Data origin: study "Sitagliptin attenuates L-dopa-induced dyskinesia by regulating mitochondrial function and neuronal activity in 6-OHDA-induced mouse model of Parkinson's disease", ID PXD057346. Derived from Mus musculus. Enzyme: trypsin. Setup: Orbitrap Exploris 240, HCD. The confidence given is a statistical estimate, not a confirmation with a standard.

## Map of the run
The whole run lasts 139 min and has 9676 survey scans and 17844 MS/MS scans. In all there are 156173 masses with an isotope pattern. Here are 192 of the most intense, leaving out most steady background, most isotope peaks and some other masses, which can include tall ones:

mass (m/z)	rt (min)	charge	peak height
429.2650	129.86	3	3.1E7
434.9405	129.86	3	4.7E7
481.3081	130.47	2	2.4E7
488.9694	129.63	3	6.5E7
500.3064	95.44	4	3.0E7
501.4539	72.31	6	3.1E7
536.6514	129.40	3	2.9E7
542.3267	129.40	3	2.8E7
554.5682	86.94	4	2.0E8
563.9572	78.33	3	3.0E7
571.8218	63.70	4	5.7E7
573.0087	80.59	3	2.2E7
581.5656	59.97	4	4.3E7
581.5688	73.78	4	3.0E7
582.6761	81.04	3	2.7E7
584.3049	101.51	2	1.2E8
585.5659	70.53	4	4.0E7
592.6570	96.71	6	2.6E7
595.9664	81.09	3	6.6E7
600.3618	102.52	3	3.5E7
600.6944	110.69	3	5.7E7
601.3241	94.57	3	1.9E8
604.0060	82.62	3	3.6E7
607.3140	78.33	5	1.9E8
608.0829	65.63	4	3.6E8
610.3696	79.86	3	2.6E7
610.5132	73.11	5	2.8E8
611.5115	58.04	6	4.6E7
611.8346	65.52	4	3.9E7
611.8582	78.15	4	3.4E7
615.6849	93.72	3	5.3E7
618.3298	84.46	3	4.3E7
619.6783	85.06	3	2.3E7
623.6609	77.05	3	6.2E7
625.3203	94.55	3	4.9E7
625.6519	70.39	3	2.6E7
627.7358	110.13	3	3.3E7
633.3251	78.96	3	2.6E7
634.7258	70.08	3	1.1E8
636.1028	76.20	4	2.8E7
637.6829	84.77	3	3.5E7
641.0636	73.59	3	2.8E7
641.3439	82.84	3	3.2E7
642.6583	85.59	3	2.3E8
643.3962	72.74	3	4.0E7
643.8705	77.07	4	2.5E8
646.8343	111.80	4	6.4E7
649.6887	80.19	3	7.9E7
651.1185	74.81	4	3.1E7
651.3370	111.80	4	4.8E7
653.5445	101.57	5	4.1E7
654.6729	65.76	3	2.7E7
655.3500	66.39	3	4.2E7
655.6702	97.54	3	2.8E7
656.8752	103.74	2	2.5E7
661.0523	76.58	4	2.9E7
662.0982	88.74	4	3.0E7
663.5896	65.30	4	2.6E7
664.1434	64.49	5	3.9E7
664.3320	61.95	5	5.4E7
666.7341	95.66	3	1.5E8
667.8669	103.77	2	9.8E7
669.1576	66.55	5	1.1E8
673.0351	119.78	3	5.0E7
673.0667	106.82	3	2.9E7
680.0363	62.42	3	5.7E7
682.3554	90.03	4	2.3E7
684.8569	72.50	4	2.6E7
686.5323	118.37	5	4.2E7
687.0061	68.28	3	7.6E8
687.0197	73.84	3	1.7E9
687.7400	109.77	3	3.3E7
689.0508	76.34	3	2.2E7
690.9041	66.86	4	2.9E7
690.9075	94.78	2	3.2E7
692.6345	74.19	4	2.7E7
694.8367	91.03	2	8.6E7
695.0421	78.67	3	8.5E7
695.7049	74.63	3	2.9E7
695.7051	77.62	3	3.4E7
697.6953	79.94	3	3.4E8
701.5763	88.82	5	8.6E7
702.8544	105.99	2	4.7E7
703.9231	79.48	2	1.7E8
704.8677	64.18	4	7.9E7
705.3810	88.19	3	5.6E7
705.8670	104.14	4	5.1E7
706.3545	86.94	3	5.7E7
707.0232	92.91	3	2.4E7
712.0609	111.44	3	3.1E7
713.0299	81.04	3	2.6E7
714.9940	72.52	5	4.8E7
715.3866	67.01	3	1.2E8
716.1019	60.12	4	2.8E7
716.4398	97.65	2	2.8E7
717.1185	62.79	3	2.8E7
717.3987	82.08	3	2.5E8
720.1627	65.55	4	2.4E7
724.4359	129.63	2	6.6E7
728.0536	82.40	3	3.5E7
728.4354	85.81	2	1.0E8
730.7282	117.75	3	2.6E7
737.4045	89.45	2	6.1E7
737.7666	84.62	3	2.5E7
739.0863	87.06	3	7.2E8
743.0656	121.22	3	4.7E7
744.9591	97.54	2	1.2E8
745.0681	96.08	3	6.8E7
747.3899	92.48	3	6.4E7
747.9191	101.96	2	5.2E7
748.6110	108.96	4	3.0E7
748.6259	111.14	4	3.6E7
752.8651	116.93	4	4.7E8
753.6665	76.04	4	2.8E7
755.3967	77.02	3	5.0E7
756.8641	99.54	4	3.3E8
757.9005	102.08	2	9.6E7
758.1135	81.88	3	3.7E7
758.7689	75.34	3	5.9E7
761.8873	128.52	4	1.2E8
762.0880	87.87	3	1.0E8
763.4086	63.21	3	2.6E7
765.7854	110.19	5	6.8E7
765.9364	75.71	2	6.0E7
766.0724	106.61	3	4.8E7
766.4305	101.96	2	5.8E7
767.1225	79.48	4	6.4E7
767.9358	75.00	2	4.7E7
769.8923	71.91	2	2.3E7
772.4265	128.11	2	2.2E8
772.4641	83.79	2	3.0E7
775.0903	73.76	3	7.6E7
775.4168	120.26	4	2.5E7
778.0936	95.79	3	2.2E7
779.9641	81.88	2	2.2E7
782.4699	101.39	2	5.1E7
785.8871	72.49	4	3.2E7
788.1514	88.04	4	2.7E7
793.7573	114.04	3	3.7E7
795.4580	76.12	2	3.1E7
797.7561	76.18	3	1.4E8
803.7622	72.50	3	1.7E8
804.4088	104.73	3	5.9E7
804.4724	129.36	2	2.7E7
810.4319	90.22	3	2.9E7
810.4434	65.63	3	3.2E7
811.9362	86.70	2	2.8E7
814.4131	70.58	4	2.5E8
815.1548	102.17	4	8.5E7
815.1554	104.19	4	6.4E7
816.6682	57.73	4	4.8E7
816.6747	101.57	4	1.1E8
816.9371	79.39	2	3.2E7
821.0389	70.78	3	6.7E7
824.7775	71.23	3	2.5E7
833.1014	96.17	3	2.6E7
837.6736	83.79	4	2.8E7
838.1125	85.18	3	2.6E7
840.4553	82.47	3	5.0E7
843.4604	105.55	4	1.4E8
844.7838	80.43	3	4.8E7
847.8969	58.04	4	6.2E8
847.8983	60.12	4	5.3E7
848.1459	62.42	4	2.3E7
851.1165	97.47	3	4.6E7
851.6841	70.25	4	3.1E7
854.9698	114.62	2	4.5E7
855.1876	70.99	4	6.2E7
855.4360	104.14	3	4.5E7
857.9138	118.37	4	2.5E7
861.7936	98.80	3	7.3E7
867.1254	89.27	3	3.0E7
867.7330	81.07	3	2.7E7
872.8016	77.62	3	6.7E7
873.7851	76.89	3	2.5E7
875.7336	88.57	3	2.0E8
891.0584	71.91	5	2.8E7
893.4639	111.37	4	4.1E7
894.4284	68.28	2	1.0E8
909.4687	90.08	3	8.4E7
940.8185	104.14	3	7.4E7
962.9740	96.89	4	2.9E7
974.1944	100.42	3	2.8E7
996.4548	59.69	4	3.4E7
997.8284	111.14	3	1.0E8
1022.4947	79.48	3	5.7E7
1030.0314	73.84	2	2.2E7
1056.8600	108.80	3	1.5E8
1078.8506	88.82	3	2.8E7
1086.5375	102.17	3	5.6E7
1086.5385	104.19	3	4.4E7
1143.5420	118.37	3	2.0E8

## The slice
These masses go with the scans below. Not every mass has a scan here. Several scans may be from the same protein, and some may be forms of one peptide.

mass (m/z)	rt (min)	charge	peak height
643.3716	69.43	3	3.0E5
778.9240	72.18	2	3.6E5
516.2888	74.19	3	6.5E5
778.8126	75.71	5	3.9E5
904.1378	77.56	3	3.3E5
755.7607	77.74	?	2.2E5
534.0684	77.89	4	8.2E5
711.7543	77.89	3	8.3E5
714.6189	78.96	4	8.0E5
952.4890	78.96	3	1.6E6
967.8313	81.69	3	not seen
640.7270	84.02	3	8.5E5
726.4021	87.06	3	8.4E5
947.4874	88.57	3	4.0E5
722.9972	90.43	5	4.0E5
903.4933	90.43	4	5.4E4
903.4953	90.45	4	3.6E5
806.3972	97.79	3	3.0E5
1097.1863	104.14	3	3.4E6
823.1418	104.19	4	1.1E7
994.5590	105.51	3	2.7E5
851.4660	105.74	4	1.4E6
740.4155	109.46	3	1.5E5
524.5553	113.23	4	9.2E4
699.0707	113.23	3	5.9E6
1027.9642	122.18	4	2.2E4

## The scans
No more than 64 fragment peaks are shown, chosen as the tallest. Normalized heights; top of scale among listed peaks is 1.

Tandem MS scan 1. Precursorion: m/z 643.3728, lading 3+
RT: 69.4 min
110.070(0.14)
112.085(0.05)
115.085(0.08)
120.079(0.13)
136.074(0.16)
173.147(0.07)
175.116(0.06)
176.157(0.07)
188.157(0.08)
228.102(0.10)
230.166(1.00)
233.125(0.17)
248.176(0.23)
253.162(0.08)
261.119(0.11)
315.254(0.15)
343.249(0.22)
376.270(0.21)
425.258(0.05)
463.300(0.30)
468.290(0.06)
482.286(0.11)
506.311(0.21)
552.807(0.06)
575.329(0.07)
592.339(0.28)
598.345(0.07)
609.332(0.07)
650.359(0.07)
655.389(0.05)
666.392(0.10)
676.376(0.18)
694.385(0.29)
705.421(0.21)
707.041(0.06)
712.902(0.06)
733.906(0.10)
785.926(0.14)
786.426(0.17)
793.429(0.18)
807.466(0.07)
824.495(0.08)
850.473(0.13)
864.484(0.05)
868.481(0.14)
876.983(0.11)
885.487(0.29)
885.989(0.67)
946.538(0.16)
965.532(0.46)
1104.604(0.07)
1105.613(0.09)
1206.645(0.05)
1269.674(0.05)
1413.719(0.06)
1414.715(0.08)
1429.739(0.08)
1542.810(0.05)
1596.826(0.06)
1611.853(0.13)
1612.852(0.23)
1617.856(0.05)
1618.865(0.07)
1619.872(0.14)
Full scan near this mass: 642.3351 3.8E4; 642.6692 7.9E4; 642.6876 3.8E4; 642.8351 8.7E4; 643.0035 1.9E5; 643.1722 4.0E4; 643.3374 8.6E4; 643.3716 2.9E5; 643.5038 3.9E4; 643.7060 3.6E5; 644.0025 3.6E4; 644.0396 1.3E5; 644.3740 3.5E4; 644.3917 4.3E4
Sequence: (+229.16)-LYSTIRPYLESK(+229.16)
Chance of being right: 99%
Lower-ranked matches: none close
Peak annotations: {"y1": 376.270, "y2": 463.300, "y3": 592.339, "y4": 705.421, "y5": 868.481, "y6": 965.532, "y11++": 793.429, "b1": 343.249, "b2": 506.311, "b4": 694.385, "b5": 807.466, "b6++": 482.286, "y5-H2O": 850.473, "y7-NH3": 1104.604, "y7-NH3++": 552.807, "b3-H2O": 575.329, "b4-H2O": 676.376, "b6-NH3": 946.538, "b8-NH3": 1206.645, "a1": 315.254, "a4": 666.392, "immonium R-NH3": 112.085, "immonium Y": 136.074, "intact tag": 230.166, "y7-NH3 M+1": 1105.613}

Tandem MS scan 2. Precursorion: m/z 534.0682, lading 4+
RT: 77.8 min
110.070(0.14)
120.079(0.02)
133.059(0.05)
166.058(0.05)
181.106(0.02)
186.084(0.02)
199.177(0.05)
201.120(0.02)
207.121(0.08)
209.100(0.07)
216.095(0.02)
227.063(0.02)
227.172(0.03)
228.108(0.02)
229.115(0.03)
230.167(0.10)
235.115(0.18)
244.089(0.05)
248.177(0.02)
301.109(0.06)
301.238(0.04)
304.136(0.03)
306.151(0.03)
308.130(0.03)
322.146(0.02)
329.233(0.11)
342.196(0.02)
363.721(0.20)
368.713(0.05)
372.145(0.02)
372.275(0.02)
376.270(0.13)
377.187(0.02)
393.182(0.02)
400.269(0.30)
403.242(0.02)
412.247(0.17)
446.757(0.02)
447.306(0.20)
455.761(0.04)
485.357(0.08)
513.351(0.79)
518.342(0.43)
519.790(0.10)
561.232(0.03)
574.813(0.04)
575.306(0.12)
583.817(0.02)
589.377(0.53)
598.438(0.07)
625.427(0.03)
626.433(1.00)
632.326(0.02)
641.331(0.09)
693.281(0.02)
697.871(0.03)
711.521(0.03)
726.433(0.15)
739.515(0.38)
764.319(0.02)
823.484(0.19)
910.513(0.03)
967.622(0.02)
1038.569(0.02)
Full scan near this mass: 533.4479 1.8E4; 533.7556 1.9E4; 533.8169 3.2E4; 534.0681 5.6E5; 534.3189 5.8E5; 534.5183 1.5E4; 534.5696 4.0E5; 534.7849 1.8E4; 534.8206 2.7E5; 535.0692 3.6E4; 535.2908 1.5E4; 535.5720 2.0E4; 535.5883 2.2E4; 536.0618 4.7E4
Sequence: (+229.16)-VALLLLDQGASPHAAAK(+229.16)
Chance of being right: 99%
Lower-ranked matches: none close
Peak annotations: {"y1": 376.270, "y2": 447.306, "y3": 518.342, "y4": 589.377, "y5": 726.433, "y5++": 363.721, "y6": 823.484, "y6++": 412.247, "y7": 910.513, "y7++": 455.761, "y9": 1038.569, "y9++": 519.790, "y10++": 583.817, "y11++": 641.331, "y12++": 697.871, "b1": 329.233, "b2": 400.269, "b3": 513.351, "b4": 626.433, "b5": 739.515, "b7": 967.622, "y7-H2O++": 446.757, "y10-H2O++": 574.813, "y10-NH3++": 575.306, "y11-H2O++": 632.326, "a1": 301.238, "a2": 372.275, "a3": 485.357, "a4": 598.438, "a5": 711.521, "internal-HA-CO": 181.106, "internal-QG": 186.084, "internal-LL-CO": 199.177, "internal-LD-CO": 201.120, "internal-PH-CO": 207.121, "internal-HA": 209.100, "internal-GAS": 216.095, "internal-LL": 227.172, "internal-LD": 229.115, "internal-PH": 235.115, "internal-DQ": 244.089, "internal-DQG": 301.109, "internal-SPH-H2O": 304.136, "internal-PHA": 306.151, "internal-SPH": 322.146, "internal-LLD": 342.196, "internal-DQGA": 372.145, "internal-PHAA": 377.187, "internal-ASPH": 393.182, "immonium H": 110.070, "intact tag": 230.167}

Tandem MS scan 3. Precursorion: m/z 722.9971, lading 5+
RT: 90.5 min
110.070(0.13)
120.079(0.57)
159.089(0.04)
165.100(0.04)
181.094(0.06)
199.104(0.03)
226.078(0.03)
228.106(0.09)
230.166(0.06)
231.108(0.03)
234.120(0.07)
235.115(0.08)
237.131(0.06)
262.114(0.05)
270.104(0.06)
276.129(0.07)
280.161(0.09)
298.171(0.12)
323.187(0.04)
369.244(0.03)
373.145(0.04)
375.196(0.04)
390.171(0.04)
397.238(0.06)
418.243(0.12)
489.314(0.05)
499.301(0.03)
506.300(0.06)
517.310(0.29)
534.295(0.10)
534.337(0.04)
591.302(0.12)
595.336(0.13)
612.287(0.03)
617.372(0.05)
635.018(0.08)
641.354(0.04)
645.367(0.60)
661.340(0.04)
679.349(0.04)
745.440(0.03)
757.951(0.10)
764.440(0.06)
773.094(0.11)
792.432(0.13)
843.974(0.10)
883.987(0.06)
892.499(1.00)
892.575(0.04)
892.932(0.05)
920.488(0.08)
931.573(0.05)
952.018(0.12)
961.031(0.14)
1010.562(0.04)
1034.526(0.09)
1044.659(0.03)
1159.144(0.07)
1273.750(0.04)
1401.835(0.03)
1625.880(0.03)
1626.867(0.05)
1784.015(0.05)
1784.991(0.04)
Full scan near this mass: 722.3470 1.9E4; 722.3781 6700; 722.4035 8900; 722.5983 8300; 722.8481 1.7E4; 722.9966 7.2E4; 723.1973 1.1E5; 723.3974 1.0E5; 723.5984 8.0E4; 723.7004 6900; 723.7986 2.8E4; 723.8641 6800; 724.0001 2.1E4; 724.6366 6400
Sequence: (+229.16)-TSVQFQNFLPTVVHPGDLQTQLAVQTK(+229.16)R
Chance of being right: 99%
Lower-ranked matches: none close
Peak annotations: {"y6": 931.573, "y7": 1044.659, "y9": 1273.750, "y11++": 757.951, "y13++": 843.974, "y14++": 892.499, "y14+++": 595.336, "y15++": 961.031, "y16++": 1010.562, "y19++": 1159.144, "y19+++": 773.094, "b2": 418.243, "b3": 517.310, "b4": 645.367, "b5": 792.432, "b6": 920.488, "b7": 1034.526, "y14-NH3++": 883.987, "y15-H2O++": 952.018, "b3-H2O": 499.301, "a3": 489.314, "a4": 617.372, "a5": 764.440, "internal-PT-H2O": 181.094, "internal-PT": 199.104, "internal-NF-CO": 234.120, "internal-HP": 235.115, "internal-VH": 237.131, "internal-NF": 262.114, "internal-PGD": 270.104, "internal-QF": 276.129, "internal-PTV-H2O": 280.161, "internal-PTV": 298.171, "internal-VQF": 375.196, "internal-FQN": 390.171, "internal-PTVV": 397.238, "internal-PTVVH": 534.295, "internal-PGDLQT": 612.287, "immonium H": 110.070, "immonium F": 120.079, "intact tag": 230.166}

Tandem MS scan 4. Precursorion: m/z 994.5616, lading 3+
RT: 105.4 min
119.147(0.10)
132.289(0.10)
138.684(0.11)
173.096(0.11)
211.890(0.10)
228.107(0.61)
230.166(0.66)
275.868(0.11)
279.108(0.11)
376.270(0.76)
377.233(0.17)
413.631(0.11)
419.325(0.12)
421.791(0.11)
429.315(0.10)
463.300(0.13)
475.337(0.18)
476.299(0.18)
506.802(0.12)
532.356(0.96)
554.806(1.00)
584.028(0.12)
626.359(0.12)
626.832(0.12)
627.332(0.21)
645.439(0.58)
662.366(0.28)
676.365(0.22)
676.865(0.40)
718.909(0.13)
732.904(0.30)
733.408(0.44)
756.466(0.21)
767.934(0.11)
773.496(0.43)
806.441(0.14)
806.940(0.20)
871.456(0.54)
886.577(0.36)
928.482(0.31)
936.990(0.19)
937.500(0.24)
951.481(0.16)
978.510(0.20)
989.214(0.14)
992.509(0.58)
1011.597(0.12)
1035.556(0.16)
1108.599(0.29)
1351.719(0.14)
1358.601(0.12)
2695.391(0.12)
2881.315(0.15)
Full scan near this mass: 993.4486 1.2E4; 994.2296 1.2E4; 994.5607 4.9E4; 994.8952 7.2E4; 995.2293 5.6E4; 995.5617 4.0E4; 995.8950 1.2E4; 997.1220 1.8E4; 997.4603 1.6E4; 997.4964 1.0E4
Sequence: (+229.16)-FVC(+57.02)K(+229.16)N(+0.98)SGVLFENQLLQIGVK(+229.16)
Chance of being right: 99%
Lower-ranked matches: none close
Peak annotations: {"y1": 376.270, "y2": 475.337, "y3": 532.356, "y4": 645.439, "y5": 773.496, "y6": 886.577, "b1": 377.233, "b2": 476.299, "b5": 1108.599, "b5++": 554.806, "b7++": 626.832, "b8": 1351.719, "b8++": 676.365, "b9++": 732.904, "b10++": 806.441, "y5-NH3": 756.466, "intact tag": 230.166, "b9++ M+1": 733.408, "b10++ M+1": 806.940}

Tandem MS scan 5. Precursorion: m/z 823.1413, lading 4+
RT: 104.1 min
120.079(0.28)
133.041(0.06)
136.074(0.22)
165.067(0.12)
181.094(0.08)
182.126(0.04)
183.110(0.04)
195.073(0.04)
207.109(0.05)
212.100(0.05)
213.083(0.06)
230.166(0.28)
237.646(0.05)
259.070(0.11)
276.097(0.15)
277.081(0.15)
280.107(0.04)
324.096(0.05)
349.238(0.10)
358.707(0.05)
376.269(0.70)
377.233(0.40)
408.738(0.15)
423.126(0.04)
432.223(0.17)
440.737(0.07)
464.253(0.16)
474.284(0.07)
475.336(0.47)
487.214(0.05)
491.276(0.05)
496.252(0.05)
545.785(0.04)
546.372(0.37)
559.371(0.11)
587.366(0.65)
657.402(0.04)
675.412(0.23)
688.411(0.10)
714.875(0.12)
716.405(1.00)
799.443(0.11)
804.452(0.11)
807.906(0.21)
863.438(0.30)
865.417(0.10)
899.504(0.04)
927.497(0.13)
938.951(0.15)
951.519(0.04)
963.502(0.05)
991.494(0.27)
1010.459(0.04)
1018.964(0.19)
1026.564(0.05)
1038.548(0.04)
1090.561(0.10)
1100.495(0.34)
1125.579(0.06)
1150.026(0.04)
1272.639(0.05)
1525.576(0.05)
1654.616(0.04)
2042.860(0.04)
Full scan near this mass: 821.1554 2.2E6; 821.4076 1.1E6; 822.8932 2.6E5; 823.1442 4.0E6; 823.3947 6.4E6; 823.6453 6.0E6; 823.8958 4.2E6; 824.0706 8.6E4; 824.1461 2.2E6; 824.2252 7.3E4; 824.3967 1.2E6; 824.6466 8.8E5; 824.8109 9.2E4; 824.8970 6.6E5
Sequence: (+229.16)-FPLEM(+15.99)QVYC(+57.02)FDADRFSSFEEAVK(+229.16)
Chance of being right: 99%
Lower-ranked matches: none close
Peak annotations: {"y1": 376.269, "y2": 475.336, "y3": 546.372, "y4": 675.412, "y5": 804.452, "y6": 951.519, "y7": 1038.548, "y8": 1125.579, "y9": 1272.639, "y10++": 714.875, "y12++": 807.906, "y13++": 865.417, "y14++": 938.951, "y15++": 1018.964, "y16++": 1100.495, "y17++": 1150.026, "b1": 377.233, "b2": 474.284, "b3": 587.366, "b4": 716.405, "b5": 863.438, "b6": 991.494, "b7": 1090.561, "y4-H2O": 657.402, "y15-NH3++": 1010.459, "b5-CH4SO": 799.443, "b6-CH4SO": 927.497, "b7-CH4SO": 1026.564, "a1": 349.238, "a3": 559.371, "a4": 688.411, "a6": 963.502, "internal-EM(+15.99)-H2O": 259.070, "internal-M(+15.99)Q": 276.097, "internal-EM(+15.99)": 277.081, "internal-YC(+57.02)": 324.096, "internal-C(+57.02)FD": 423.126, "internal-PLEM(+15.99)": 487.214, "immonium F": 120.079, "immonium C(cam)": 133.041, "immonium Y": 136.074, "intact tag": 230.166}

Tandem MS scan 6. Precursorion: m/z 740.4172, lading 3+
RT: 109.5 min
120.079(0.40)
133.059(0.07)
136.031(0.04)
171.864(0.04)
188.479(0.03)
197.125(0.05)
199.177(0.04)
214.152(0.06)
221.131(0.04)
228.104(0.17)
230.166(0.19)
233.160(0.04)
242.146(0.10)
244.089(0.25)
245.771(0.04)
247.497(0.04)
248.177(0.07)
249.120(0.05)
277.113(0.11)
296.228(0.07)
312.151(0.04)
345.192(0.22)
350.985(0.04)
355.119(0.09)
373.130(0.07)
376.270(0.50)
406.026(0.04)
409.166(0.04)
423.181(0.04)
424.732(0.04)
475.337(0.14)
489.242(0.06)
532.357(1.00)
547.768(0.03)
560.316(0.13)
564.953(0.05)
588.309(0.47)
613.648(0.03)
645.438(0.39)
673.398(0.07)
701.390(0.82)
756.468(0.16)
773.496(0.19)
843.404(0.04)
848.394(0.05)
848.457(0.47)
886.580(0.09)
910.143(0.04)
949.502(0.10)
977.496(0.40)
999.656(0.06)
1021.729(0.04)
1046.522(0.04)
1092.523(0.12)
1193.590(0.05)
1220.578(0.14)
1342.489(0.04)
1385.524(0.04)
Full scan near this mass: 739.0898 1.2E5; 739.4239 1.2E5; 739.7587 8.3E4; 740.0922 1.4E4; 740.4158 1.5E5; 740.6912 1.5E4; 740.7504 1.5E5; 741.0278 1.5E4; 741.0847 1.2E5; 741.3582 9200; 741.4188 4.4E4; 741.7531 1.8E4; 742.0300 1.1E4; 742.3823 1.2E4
Against scan 4, the neutral mass is about 762.43 Da lighter. The peaks in common include scan 4's y1, y2, y3, y4, y5 and y6.
Sequence: (+229.16)-N(+0.98)SGVLFEN(+0.98)QLLQIGVK(+229.16)
Chance of being right: 98%
Lower-ranked matches: none close
Peak annotations: {"y1": 376.270, "y2": 475.337, "y3": 532.357, "y4": 645.438, "y5": 773.496, "y6": 886.580, "y7": 999.656, "b1": 345.192, "b3": 489.242, "b4": 588.309, "b5": 701.390, "b6": 848.457, "b7": 977.496, "b8": 1092.523, "b9": 1220.578, "y5-NH3": 756.468, "a4": 560.316, "a5": 673.398, "a7": 949.502, "internal-QL-CO": 214.152, "internal-QL": 242.146, "internal-N(+0.98)Q": 244.089, "internal-FE-CO": 249.120, "internal-FE": 277.113, "internal-EN(+0.98)Q-H2O": 355.119, "internal-EN(+0.98)Q": 373.130, "immonium F": 120.079, "intact tag": 230.166}

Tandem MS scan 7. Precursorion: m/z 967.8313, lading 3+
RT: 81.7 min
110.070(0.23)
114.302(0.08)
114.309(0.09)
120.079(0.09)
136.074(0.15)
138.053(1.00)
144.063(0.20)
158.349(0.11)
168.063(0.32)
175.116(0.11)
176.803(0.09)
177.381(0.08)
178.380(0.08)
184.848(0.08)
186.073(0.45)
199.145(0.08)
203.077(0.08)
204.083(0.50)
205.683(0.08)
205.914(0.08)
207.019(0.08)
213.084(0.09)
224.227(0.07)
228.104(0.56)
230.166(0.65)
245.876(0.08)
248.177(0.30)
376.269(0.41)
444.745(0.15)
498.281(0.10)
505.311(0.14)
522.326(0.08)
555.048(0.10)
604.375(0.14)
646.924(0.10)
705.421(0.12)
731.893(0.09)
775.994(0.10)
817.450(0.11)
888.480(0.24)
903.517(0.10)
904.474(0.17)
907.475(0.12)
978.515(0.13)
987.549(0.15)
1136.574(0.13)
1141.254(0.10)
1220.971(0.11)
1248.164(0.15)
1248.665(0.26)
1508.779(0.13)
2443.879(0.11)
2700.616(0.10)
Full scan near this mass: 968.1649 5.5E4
Sequence: (+229.16)-ISTATNAVSSVVSAASDTVEK(+229.16) with O-linked sugar of composition HexNAc2 (+406.159 Da); the site is not settled
Chance of being right: 90%
Lower-ranked matches: none close
Peak annotations: {"y1": 376.269, "y2": 505.311, "y3": 604.375, "y4": 705.421, "y6": 907.475, "y7": 978.515, "y13": 1508.779, "b6": 817.450, "b8": 987.549, "HexNAc fragment": 138.053, "HexNAc fragment": 144.063, "HexNAc-2H2O": 168.063, "HexNAc-H2O": 186.073, "HexNAc": 204.083, "Y0++": 1248.164, "intact tag": 230.166, "Y0++ M+1": 1248.665}

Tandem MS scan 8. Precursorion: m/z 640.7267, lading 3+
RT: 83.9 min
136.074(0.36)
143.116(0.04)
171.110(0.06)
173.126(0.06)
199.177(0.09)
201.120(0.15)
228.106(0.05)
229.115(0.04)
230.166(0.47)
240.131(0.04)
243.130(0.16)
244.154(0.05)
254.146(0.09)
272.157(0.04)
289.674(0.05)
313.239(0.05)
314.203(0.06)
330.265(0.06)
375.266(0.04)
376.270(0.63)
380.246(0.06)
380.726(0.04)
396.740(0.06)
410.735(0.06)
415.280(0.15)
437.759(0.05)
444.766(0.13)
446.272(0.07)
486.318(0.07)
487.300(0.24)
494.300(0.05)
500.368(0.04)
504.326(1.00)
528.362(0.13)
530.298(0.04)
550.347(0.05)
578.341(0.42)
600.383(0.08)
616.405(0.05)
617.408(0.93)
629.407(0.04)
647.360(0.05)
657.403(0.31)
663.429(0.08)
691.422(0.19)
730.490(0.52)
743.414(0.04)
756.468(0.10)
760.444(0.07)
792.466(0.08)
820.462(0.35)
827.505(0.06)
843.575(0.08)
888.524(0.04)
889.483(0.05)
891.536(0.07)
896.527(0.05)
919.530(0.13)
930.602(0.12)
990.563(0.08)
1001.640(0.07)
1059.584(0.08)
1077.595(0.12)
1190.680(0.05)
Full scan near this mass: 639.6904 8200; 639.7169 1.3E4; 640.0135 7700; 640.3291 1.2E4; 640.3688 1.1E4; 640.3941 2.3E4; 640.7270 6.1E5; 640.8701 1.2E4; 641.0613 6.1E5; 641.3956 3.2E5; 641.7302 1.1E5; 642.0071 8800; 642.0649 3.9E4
Sequence: YGK(+229.16)LEVASLLLQK(+229.16)
Chance of being right: 99%
Lower-ranked matches: none close
Peak annotations: {"y1": 376.270, "y2": 504.326, "y3": 617.408, "y4": 730.490, "y5": 843.575, "y6": 930.602, "y7": 1001.640, "b3": 578.341, "b3++": 289.674, "b4": 691.422, "b5": 820.462, "b5++": 410.735, "b6": 919.530, "b7": 990.563, "b8": 1077.595, "b9": 1190.680, "y2-H2O": 486.318, "y2-NH3": 487.300, "y2-NH3++": 244.154, "y3-NH3": 600.383, "b8-H2O": 1059.584, "b8-H2O++": 530.298, "a3": 550.347, "a4": 663.429, "a5": 792.466, "a6": 891.536, "internal-VA-CO": 143.116, "internal-VA": 171.110, "internal-SL-CO": 173.126, "internal-SL": 201.120, "internal-EV": 229.115, "internal-LE": 243.130, "internal-ASL-H2O": 254.146, "internal-ASL": 272.157, "internal-SLL": 314.203, "internal-GK(+229.16)": 415.280, "internal-GK(+229.16)L": 528.362, "internal-GK(+229.16)LE": 657.403, "immonium Y": 136.074, "intact tag": 230.166}

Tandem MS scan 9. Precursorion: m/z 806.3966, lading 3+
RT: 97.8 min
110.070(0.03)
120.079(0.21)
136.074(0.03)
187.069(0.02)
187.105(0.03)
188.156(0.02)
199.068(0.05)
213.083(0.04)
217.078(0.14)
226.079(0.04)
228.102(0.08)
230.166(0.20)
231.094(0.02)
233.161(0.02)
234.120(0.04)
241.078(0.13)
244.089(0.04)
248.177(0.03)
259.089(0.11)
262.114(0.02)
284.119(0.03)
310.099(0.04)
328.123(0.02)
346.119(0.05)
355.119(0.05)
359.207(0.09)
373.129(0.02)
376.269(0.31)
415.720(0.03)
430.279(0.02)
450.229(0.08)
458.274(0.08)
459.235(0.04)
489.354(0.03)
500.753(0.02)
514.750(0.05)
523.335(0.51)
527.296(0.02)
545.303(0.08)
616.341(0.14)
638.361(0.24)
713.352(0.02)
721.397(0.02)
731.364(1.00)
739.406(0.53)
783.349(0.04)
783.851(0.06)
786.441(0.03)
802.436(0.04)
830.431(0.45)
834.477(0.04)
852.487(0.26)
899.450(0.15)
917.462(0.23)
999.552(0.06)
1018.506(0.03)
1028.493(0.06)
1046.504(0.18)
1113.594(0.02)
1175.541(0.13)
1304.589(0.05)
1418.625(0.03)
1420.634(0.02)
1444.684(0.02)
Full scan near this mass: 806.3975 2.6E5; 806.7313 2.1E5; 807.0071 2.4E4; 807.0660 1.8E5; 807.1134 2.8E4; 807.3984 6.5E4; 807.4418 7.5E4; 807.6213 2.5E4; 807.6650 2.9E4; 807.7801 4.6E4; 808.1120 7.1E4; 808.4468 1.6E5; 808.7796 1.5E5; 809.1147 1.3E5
Sequence: (+229.16)-EVSADVSEEENFLTDFK(+229.16)
Chance of being right: 99%
Lower-ranked matches: none close
Peak annotations: {"y1": 376.269, "y2": 523.335, "y3": 638.361, "y4": 739.406, "y5": 852.487, "y6": 999.552, "y7": 1113.594, "b1": 359.207, "b2": 458.274, "b3": 545.303, "b4": 616.341, "b5": 731.364, "b6": 830.431, "b7": 917.462, "b8": 1046.504, "b9": 1175.541, "b10": 1304.589, "b11": 1418.625, "y4-H2O": 721.397, "y5-H2O": 834.477, "b3-H2O": 527.296, "b5-H2O": 713.352, "b7-H2O": 899.450, "b8-H2O": 1028.493, "a2": 430.279, "a6": 802.436, "a8": 1018.506, "internal-AD": 187.069, "internal-VS": 187.105, "internal-SE-H2O": 199.068, "internal-SE": 217.078, "internal-EN-H2O": 226.079, "internal-EE-CO": 231.094, "internal-NF-CO": 234.120, "internal-EE-H2O": 241.078, "internal-EN": 244.089, "internal-EE": 259.089, "internal-NF": 262.114, "internal-SEE": 346.119, "internal-EEN-H2O": 355.119, "internal-EEN": 373.129, "immonium F": 120.079, "intact tag": 230.166}

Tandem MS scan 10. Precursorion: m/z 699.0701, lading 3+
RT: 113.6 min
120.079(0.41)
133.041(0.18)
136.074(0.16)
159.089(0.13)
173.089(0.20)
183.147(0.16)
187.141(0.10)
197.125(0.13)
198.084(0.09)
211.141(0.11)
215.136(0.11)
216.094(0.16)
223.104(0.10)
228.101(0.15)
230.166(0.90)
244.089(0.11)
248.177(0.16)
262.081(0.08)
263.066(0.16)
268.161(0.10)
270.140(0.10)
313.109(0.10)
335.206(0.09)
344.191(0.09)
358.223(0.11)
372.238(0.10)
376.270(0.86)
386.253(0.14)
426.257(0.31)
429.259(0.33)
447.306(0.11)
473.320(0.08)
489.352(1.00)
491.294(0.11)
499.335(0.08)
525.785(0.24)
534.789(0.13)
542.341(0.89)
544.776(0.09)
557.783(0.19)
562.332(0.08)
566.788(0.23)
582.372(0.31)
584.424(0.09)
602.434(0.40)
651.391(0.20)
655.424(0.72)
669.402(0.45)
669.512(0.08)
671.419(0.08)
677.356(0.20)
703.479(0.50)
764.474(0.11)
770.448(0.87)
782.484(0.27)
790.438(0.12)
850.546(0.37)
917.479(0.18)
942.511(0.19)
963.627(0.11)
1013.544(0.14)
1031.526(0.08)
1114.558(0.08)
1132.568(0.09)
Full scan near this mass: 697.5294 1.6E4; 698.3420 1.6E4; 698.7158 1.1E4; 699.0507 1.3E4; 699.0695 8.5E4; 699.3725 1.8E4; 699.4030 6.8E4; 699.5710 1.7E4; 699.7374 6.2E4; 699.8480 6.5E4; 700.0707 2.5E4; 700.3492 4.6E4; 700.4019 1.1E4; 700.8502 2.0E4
Sequence: (+229.16)-QALIDM(+15.99)NTLFTLLK(+229.16)
Chance of being right: 99%
Lower-ranked matches: none close
Peak annotations: {"y1": 376.270, "y2": 489.352, "y3": 602.434, "y4": 703.479, "y5": 850.546, "y6": 963.627, "b1": 358.223, "b2": 429.259, "b3": 542.341, "b4": 655.424, "b5": 770.448, "b6": 917.479, "b7": 1031.526, "b8": 1132.568, "y3-H2O": 584.424, "b8-H2O": 1114.558, "internal-TL-CO": 187.141, "internal-TL-H2O": 197.125, "internal-NT-H2O": 198.084, "internal-TL": 215.136, "internal-NT": 216.094, "internal-M(+15.99)N": 262.081, "internal-DM(+15.99)": 263.066, "immonium F": 120.079, "intact tag": 230.166}

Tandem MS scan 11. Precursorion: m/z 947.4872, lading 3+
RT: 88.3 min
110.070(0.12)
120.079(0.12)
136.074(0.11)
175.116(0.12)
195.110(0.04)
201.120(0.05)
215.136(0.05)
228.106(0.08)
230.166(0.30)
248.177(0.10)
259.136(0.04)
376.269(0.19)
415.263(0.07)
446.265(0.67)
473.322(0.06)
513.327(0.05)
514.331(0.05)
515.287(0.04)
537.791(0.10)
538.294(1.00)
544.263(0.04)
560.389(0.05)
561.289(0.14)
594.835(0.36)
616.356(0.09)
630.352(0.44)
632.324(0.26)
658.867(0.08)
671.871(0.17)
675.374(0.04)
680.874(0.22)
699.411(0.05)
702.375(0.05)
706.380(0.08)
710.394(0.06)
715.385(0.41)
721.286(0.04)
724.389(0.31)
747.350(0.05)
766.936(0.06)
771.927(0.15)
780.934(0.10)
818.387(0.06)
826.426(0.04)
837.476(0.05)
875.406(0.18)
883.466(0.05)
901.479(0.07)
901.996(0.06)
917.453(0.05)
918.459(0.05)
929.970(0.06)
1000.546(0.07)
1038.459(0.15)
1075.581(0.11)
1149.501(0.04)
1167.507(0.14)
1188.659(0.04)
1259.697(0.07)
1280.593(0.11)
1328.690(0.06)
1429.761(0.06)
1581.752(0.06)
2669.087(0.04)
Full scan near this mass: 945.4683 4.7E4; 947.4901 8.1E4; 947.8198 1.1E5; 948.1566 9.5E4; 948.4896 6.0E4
Sequence: (+229.16)-K(+229.16)NQMDIATSLLEYGADAN(+0.98)AVTR
Chance of being right: 99%
Lower-ranked matches: none close
Peak annotations: {"y1": 175.116, "y4": 446.265, "y5": 561.289, "y6": 632.324, "y7": 747.350, "y8": 818.387, "y9": 875.406, "y10": 1038.459, "y11": 1167.507, "y12": 1280.593, "y15": 1581.752, "b3++": 415.263, "b5": 1075.581, "b5++": 538.294, "b6": 1188.659, "b6++": 594.835, "b7": 1259.697, "b7++": 630.352, "b8++": 680.874, "b9++": 724.389, "b10++": 780.934, "b11++": 837.476, "b12++": 901.996, "y2-NH3": 259.136, "y5-NH3": 544.263, "y11-H2O": 1149.501, "b8-H2O++": 671.871, "b9-H2O": 1429.761, "b9-H2O++": 715.385, "b10-H2O++": 771.927, "internal-SL": 201.120, "immonium Y": 136.074, "intact tag": 230.166}

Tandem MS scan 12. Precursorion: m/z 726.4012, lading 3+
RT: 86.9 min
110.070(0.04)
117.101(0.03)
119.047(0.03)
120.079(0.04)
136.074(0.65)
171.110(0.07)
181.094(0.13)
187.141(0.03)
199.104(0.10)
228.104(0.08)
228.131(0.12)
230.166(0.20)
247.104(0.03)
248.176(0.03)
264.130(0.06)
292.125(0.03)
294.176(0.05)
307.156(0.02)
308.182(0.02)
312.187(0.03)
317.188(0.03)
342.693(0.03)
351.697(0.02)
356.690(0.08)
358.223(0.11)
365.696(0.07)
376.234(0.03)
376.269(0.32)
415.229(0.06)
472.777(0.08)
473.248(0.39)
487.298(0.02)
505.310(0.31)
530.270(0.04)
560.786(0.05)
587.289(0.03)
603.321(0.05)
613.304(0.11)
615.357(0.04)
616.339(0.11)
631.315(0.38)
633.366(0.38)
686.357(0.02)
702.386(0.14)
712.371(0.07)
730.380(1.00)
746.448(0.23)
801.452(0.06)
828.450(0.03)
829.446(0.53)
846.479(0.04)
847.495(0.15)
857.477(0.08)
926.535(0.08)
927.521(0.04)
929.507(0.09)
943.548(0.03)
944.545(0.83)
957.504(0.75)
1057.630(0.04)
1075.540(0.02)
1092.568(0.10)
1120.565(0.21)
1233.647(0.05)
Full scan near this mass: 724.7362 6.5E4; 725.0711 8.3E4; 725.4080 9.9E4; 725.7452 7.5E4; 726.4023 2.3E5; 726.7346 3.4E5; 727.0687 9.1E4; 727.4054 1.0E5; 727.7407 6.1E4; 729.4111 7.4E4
Sequence: (+229.16)-QN(+0.98)GTVVQYLPTLQEK(+229.16)
Chance of being right: 99%
Lower-ranked matches: none close
Peak annotations: {"y1": 376.269, "y2": 505.310, "y3": 633.366, "y3++": 317.188, "y4": 746.448, "y5": 847.495, "y6": 944.545, "y6++": 472.777, "y7": 1057.630, "b1": 358.223, "b2": 473.248, "b3": 530.270, "b4": 631.315, "b5": 730.380, "b6": 829.446, "b7": 957.504, "b8": 1120.565, "b9": 1233.647, "y2-H2O": 487.298, "y3-H2O": 615.357, "y3-NH3": 616.339, "y3-H2O++": 308.182, "y6-H2O": 926.535, "y6-NH3": 927.521, "b4-H2O": 613.304, "b5-H2O": 712.371, "a4": 603.321, "a5": 702.386, "a6": 801.452, "a7": 929.507, "a8": 1092.568, "internal-PT-CO": 171.110, "internal-PT-H2O": 181.094, "internal-PT": 199.104, "internal-VQ": 228.131, "internal-QY-CO": 264.130, "internal-QY": 292.125, "internal-LPT-H2O": 294.176, "internal-LPT": 312.187, "immonium Y": 136.074, "intact tag": 230.166}

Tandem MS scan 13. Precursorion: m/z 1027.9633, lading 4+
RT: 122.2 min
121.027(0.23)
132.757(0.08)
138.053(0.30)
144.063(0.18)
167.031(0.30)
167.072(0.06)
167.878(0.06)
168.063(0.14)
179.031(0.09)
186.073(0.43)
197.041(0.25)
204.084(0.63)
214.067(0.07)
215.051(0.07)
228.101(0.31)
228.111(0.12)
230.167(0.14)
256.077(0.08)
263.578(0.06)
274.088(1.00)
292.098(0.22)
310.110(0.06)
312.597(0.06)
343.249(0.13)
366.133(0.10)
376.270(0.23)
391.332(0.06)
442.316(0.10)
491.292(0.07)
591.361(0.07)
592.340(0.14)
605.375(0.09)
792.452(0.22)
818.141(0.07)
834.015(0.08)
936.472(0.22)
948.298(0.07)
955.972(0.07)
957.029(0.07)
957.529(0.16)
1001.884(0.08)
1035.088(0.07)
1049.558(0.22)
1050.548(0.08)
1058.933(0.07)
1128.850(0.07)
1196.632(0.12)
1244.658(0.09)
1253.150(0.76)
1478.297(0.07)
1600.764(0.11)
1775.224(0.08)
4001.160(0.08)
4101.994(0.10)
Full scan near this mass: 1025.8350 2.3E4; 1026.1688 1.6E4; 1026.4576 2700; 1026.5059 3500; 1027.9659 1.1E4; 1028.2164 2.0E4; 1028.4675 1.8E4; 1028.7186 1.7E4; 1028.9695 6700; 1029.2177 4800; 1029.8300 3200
Sequence: (+229.16)-LVYSEDIFSSTEISITDK(+229.16) and O-linked sugar of composition HexNAc2Hex2NeuAc3 (+1603.551 Da), position not fixed by the fragments
Chance of being right: 90%
Lower-ranked matches: none close
Peak annotations: {"y1": 376.270, "y3": 592.340, "y5": 792.452, "b1": 343.249, "b2": 442.316, "b3": 605.375, "b6": 936.472, "b7": 1049.558, "b8": 1196.632, "b12": 1600.764, "HexNAc fragment": 138.053, "HexNAc fragment": 144.063, "HexNAc-2H2O": 168.063, "HexNAc-H2O": 186.073, "HexNAc": 204.084, "NeuAc-H2O": 274.088, "NeuAc": 292.098, "HexHexNAc": 366.133, "Y0++": 1253.150, "intact tag": 230.167}

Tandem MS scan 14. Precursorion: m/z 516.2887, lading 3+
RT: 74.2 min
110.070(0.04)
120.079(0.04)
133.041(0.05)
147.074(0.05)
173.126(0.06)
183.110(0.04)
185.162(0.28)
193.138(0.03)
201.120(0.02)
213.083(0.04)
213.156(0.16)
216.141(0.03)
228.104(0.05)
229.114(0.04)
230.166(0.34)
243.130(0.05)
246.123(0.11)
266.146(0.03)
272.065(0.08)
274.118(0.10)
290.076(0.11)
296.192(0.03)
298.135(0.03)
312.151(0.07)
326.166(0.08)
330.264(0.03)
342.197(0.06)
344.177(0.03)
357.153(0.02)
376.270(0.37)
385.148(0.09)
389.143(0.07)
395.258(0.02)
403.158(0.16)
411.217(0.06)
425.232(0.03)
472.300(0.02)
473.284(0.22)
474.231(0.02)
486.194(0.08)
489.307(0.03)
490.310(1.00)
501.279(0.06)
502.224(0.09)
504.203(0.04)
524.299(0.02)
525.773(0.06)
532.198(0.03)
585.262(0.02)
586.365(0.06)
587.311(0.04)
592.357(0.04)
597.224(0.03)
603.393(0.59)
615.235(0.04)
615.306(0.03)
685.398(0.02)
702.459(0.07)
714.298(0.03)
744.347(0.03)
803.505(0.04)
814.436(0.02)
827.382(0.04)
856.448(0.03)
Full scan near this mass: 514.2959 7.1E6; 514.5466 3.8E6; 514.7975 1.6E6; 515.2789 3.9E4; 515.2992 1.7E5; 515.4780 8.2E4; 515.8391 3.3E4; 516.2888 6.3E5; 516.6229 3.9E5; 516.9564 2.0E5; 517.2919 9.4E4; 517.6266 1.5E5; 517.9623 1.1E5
Sequence: LVEC(+57.02)LETVLNK(+229.16)
Chance of being right: 99%
Lower-ranked matches: none close
Peak annotations: {"y1": 376.270, "y2": 490.310, "y3": 603.393, "y4": 702.459, "y5": 803.505, "b2": 213.156, "b3": 342.197, "b4": 502.224, "b5": 615.306, "b6": 744.347, "y2-H2O": 472.300, "y2-NH3": 473.284, "y3-NH3": 586.365, "b7-H2O": 827.382, "a2": 185.162, "a4": 474.231, "a5": 587.311, "internal-TV-CO": 173.126, "internal-TV-H2O": 183.110, "internal-TV": 201.120, "internal-VE": 229.114, "internal-LE": 243.130, "internal-C(+57.02)L-CO": 246.123, "internal-EC(+57.02)-H2O": 272.065, "internal-C(+57.02)L": 274.118, "internal-EC(+57.02)": 290.076, "internal-LET-H2O": 326.166, "internal-LET": 344.177, "internal-EC(+57.02)L-H2O": 385.148, "internal-VEC(+57.02)": 389.143, "internal-EC(+57.02)L": 403.158, "internal-C(+57.02)LET": 504.203, "internal-EC(+57.02)LE": 532.198, "immonium C(cam)": 133.041, "intact tag": 230.166}

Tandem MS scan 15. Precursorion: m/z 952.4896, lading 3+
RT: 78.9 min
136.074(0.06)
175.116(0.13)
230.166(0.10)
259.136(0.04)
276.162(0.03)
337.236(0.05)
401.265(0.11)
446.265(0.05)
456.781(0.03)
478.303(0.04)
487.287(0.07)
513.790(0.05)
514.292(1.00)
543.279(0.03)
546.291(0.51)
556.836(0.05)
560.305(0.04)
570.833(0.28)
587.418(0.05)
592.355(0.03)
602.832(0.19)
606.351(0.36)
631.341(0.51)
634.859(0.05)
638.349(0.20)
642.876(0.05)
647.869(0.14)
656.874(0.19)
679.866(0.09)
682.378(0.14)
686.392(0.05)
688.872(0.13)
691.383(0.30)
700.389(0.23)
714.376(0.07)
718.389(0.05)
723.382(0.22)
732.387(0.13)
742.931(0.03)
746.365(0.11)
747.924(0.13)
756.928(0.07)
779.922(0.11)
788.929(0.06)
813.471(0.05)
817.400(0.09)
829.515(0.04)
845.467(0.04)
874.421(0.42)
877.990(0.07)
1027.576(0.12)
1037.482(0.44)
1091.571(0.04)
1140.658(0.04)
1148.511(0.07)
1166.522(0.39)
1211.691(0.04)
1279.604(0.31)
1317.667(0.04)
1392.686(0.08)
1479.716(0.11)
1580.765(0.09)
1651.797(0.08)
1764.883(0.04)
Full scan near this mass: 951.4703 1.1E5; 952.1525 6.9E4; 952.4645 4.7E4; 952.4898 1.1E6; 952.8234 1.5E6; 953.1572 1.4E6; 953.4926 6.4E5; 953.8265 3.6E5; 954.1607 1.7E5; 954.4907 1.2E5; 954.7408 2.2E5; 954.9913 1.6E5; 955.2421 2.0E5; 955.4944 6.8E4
Sequence: (+229.16)-K(+229.16)NQM(+15.99)DIATSLLEYGADANAVTR
Chance of being right: 99%
Lower-ranked matches: none close
Peak annotations: {"y1": 175.116, "y2": 276.162, "y4": 446.265, "y5": 560.305, "y6": 631.341, "y7": 746.365, "y8": 817.400, "y9": 874.421, "y10": 1037.482, "y11": 1166.522, "y12": 1279.604, "y13": 1392.686, "y14": 1479.716, "y15": 1580.765, "y16": 1651.797, "y17": 1764.883, "b1": 587.418, "b3": 829.515, "b5": 1091.571, "b5++": 546.291, "b6++": 602.832, "b7++": 638.349, "b8++": 688.872, "b9++": 732.387, "b10++": 788.929, "b11++": 845.467, "y2-NH3": 259.136, "y5-NH3": 543.279, "y11-H2O": 1148.511, "b5-CH4SO": 1027.576, "b6-CH4SO": 1140.658, "b7-CH4SO": 1211.691, "b8-H2O++": 679.866, "b9-H2O++": 723.382, "b10-H2O++": 779.922, "immonium Y": 136.074, "intact tag": 230.166}

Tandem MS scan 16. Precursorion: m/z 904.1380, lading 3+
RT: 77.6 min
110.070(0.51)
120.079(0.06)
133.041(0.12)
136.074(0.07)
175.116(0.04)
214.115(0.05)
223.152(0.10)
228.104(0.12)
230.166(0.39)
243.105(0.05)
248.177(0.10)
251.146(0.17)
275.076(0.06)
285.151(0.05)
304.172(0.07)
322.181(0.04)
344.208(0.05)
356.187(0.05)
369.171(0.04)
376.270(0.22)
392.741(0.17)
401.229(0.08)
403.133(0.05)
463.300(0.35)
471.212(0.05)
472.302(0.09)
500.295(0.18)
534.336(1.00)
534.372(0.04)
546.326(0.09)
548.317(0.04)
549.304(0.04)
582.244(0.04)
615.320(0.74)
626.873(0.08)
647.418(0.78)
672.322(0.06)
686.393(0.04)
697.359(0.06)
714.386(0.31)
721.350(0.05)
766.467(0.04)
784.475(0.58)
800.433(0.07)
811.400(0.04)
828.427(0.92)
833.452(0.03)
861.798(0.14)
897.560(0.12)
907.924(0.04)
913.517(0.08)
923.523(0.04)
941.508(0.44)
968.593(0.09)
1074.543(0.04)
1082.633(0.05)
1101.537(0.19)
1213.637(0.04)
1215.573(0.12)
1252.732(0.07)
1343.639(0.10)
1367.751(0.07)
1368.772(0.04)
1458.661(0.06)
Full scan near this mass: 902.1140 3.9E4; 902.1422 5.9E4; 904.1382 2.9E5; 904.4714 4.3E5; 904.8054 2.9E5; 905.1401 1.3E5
Sequence: (+229.16)-NGVDVNIC(+57.02)NQN(+0.98)GLNALHLASK(+229.16)
Chance of being right: 90%
Lower-ranked matches: none close
Peak annotations: {"y1": 376.270, "y2": 463.300, "y3": 534.336, "y4": 647.418, "y5": 784.475, "y5++": 392.741, "y6": 897.560, "y7": 968.593, "y8": 1082.633, "y10": 1252.732, "y10++": 626.873, "y11": 1367.751, "b1": 344.208, "b2": 401.229, "b3": 500.295, "b4": 615.320, "b5": 714.386, "b6": 828.427, "b7": 941.508, "b8": 1101.537, "b9": 1215.573, "b10": 1343.639, "b11": 1458.661, "y2-H2O++": 223.152, "y5-H2O": 766.467, "b5-NH3": 697.359, "b6-NH3": 811.400, "a3": 472.302, "a5": 686.393, "a6": 800.433, "a7": 913.517, "internal-VN": 214.115, "internal-NQ": 243.105, "internal-LH": 251.146, "internal-C(+57.02)N": 275.076, "internal-GLN": 285.151, "internal-ALH": 322.181, "internal-GLNA": 356.187, "internal-C(+57.02)NQ": 403.133, "immonium H": 110.070, "immonium C(cam)": 133.041, "intact tag": 230.166}

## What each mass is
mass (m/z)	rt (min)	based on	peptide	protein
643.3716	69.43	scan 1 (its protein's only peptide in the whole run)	(+229.16)-LYSTIRPYLESK(+229.16)	Rrp12 (rests on one peptide)
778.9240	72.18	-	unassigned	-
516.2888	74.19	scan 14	LVEC(+57.02)LETVLNK(+229.16)	Ap2a1
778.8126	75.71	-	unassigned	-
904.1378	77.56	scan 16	(+229.16)-NGVDVNIC(+57.02)NQN(+0.98)GLNALHLASK(+229.16)	Ank3
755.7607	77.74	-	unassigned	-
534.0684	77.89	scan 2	(+229.16)-VALLLLDQGASPHAAAK(+229.16)	Ank3
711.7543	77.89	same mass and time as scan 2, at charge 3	(+229.16)-VALLLLDQGASPHAAAK(+229.16)	Ank3
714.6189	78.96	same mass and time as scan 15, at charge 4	(+229.16)-K(+229.16)NQM(+15.99)DIATSLLEYGADANAVTR	Ank3
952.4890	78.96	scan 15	(+229.16)-K(+229.16)NQM(+15.99)DIATSLLEYGADANAVTR	Ank3
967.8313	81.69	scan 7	(+229.16)-ISTATNAVSSVVSAASDTVEK(+229.16) plus O-linked sugar of composition HexNAc2 (+406.159 Da), site not determined	Ank3
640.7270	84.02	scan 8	YGK(+229.16)LEVASLLLQK(+229.16)	Ank3
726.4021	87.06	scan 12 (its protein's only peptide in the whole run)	(+229.16)-QN(+0.98)GTVVQYLPTLQEK(+229.16)	Nup214 (rests on one peptide)
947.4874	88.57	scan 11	(+229.16)-K(+229.16)NQMDIATSLLEYGADAN(+0.98)AVTR	Ank3
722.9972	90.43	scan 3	(+229.16)-TSVQFQNFLPTVVHPGDLQTQLAVQTK(+229.16)R	Ap2a1
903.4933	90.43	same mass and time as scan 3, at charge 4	(+229.16)-TSVQFQNFLPTVVHPGDLQTQLAVQTK(+229.16)R	Ap2a1
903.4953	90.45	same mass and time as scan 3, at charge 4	(+229.16)-TSVQFQNFLPTVVHPGDLQTQLAVQTK(+229.16)R	Ap2a1
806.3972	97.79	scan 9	(+229.16)-EVSADVSEEENFLTDFK(+229.16)	Ptprz1
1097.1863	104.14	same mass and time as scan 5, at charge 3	(+229.16)-FPLEM(+15.99)QVYC(+57.02)FDADRFSSFEEAVK(+229.16)	Ptprz1
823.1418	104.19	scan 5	(+229.16)-FPLEM(+15.99)QVYC(+57.02)FDADRFSSFEEAVK(+229.16)	Ptprz1
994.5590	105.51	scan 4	(+229.16)-FVC(+57.02)K(+229.16)N(+0.98)SGVLFENQLLQIGVK(+229.16)	Ap2a1
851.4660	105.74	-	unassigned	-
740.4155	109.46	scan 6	(+229.16)-N(+0.98)SGVLFEN(+0.98)QLLQIGVK(+229.16)	Ap2a1
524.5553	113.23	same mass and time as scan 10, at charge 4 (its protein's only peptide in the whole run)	(+229.16)-QALIDM(+15.99)NTLFTLLK(+229.16)	Abcb7 (rests on one peptide)
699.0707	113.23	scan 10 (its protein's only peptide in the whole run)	(+229.16)-QALIDM(+15.99)NTLFTLLK(+229.16)	Abcb7 (rests on one peptide)
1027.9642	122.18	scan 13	(+229.16)-LVYSEDIFSSTEISITDK(+229.16) with O-linked sugar of composition HexNAc2Hex2NeuAc3 (+1603.551 Da) (unlocalised)	Ptprz1

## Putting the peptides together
- Scans 2, 7, 8, 11, 15 and 16: 5 peptides of 480-kDa ankyrinG (Ank3, W6PPR4). These scans cover residues 63-83, 575-587, 613-629, 641-662 and 1744-1764 of its 4332 residues.
- Scans 3, 4, 6 and 14: 4 peptides of AP-2 complex subunit alpha-1 (Ap2a1, P17426). These scans cover residues 280-290, 747-766 and 784-811 of its 977 residues.
- Scans 5, 9 and 13: 3 peptides of Receptor-type tyrosine-protein phosphatase zeta (Ptprz1, B9EKR1). These scans cover residues 149-171, 570-586 and 1338-1355 of its 2312 residues.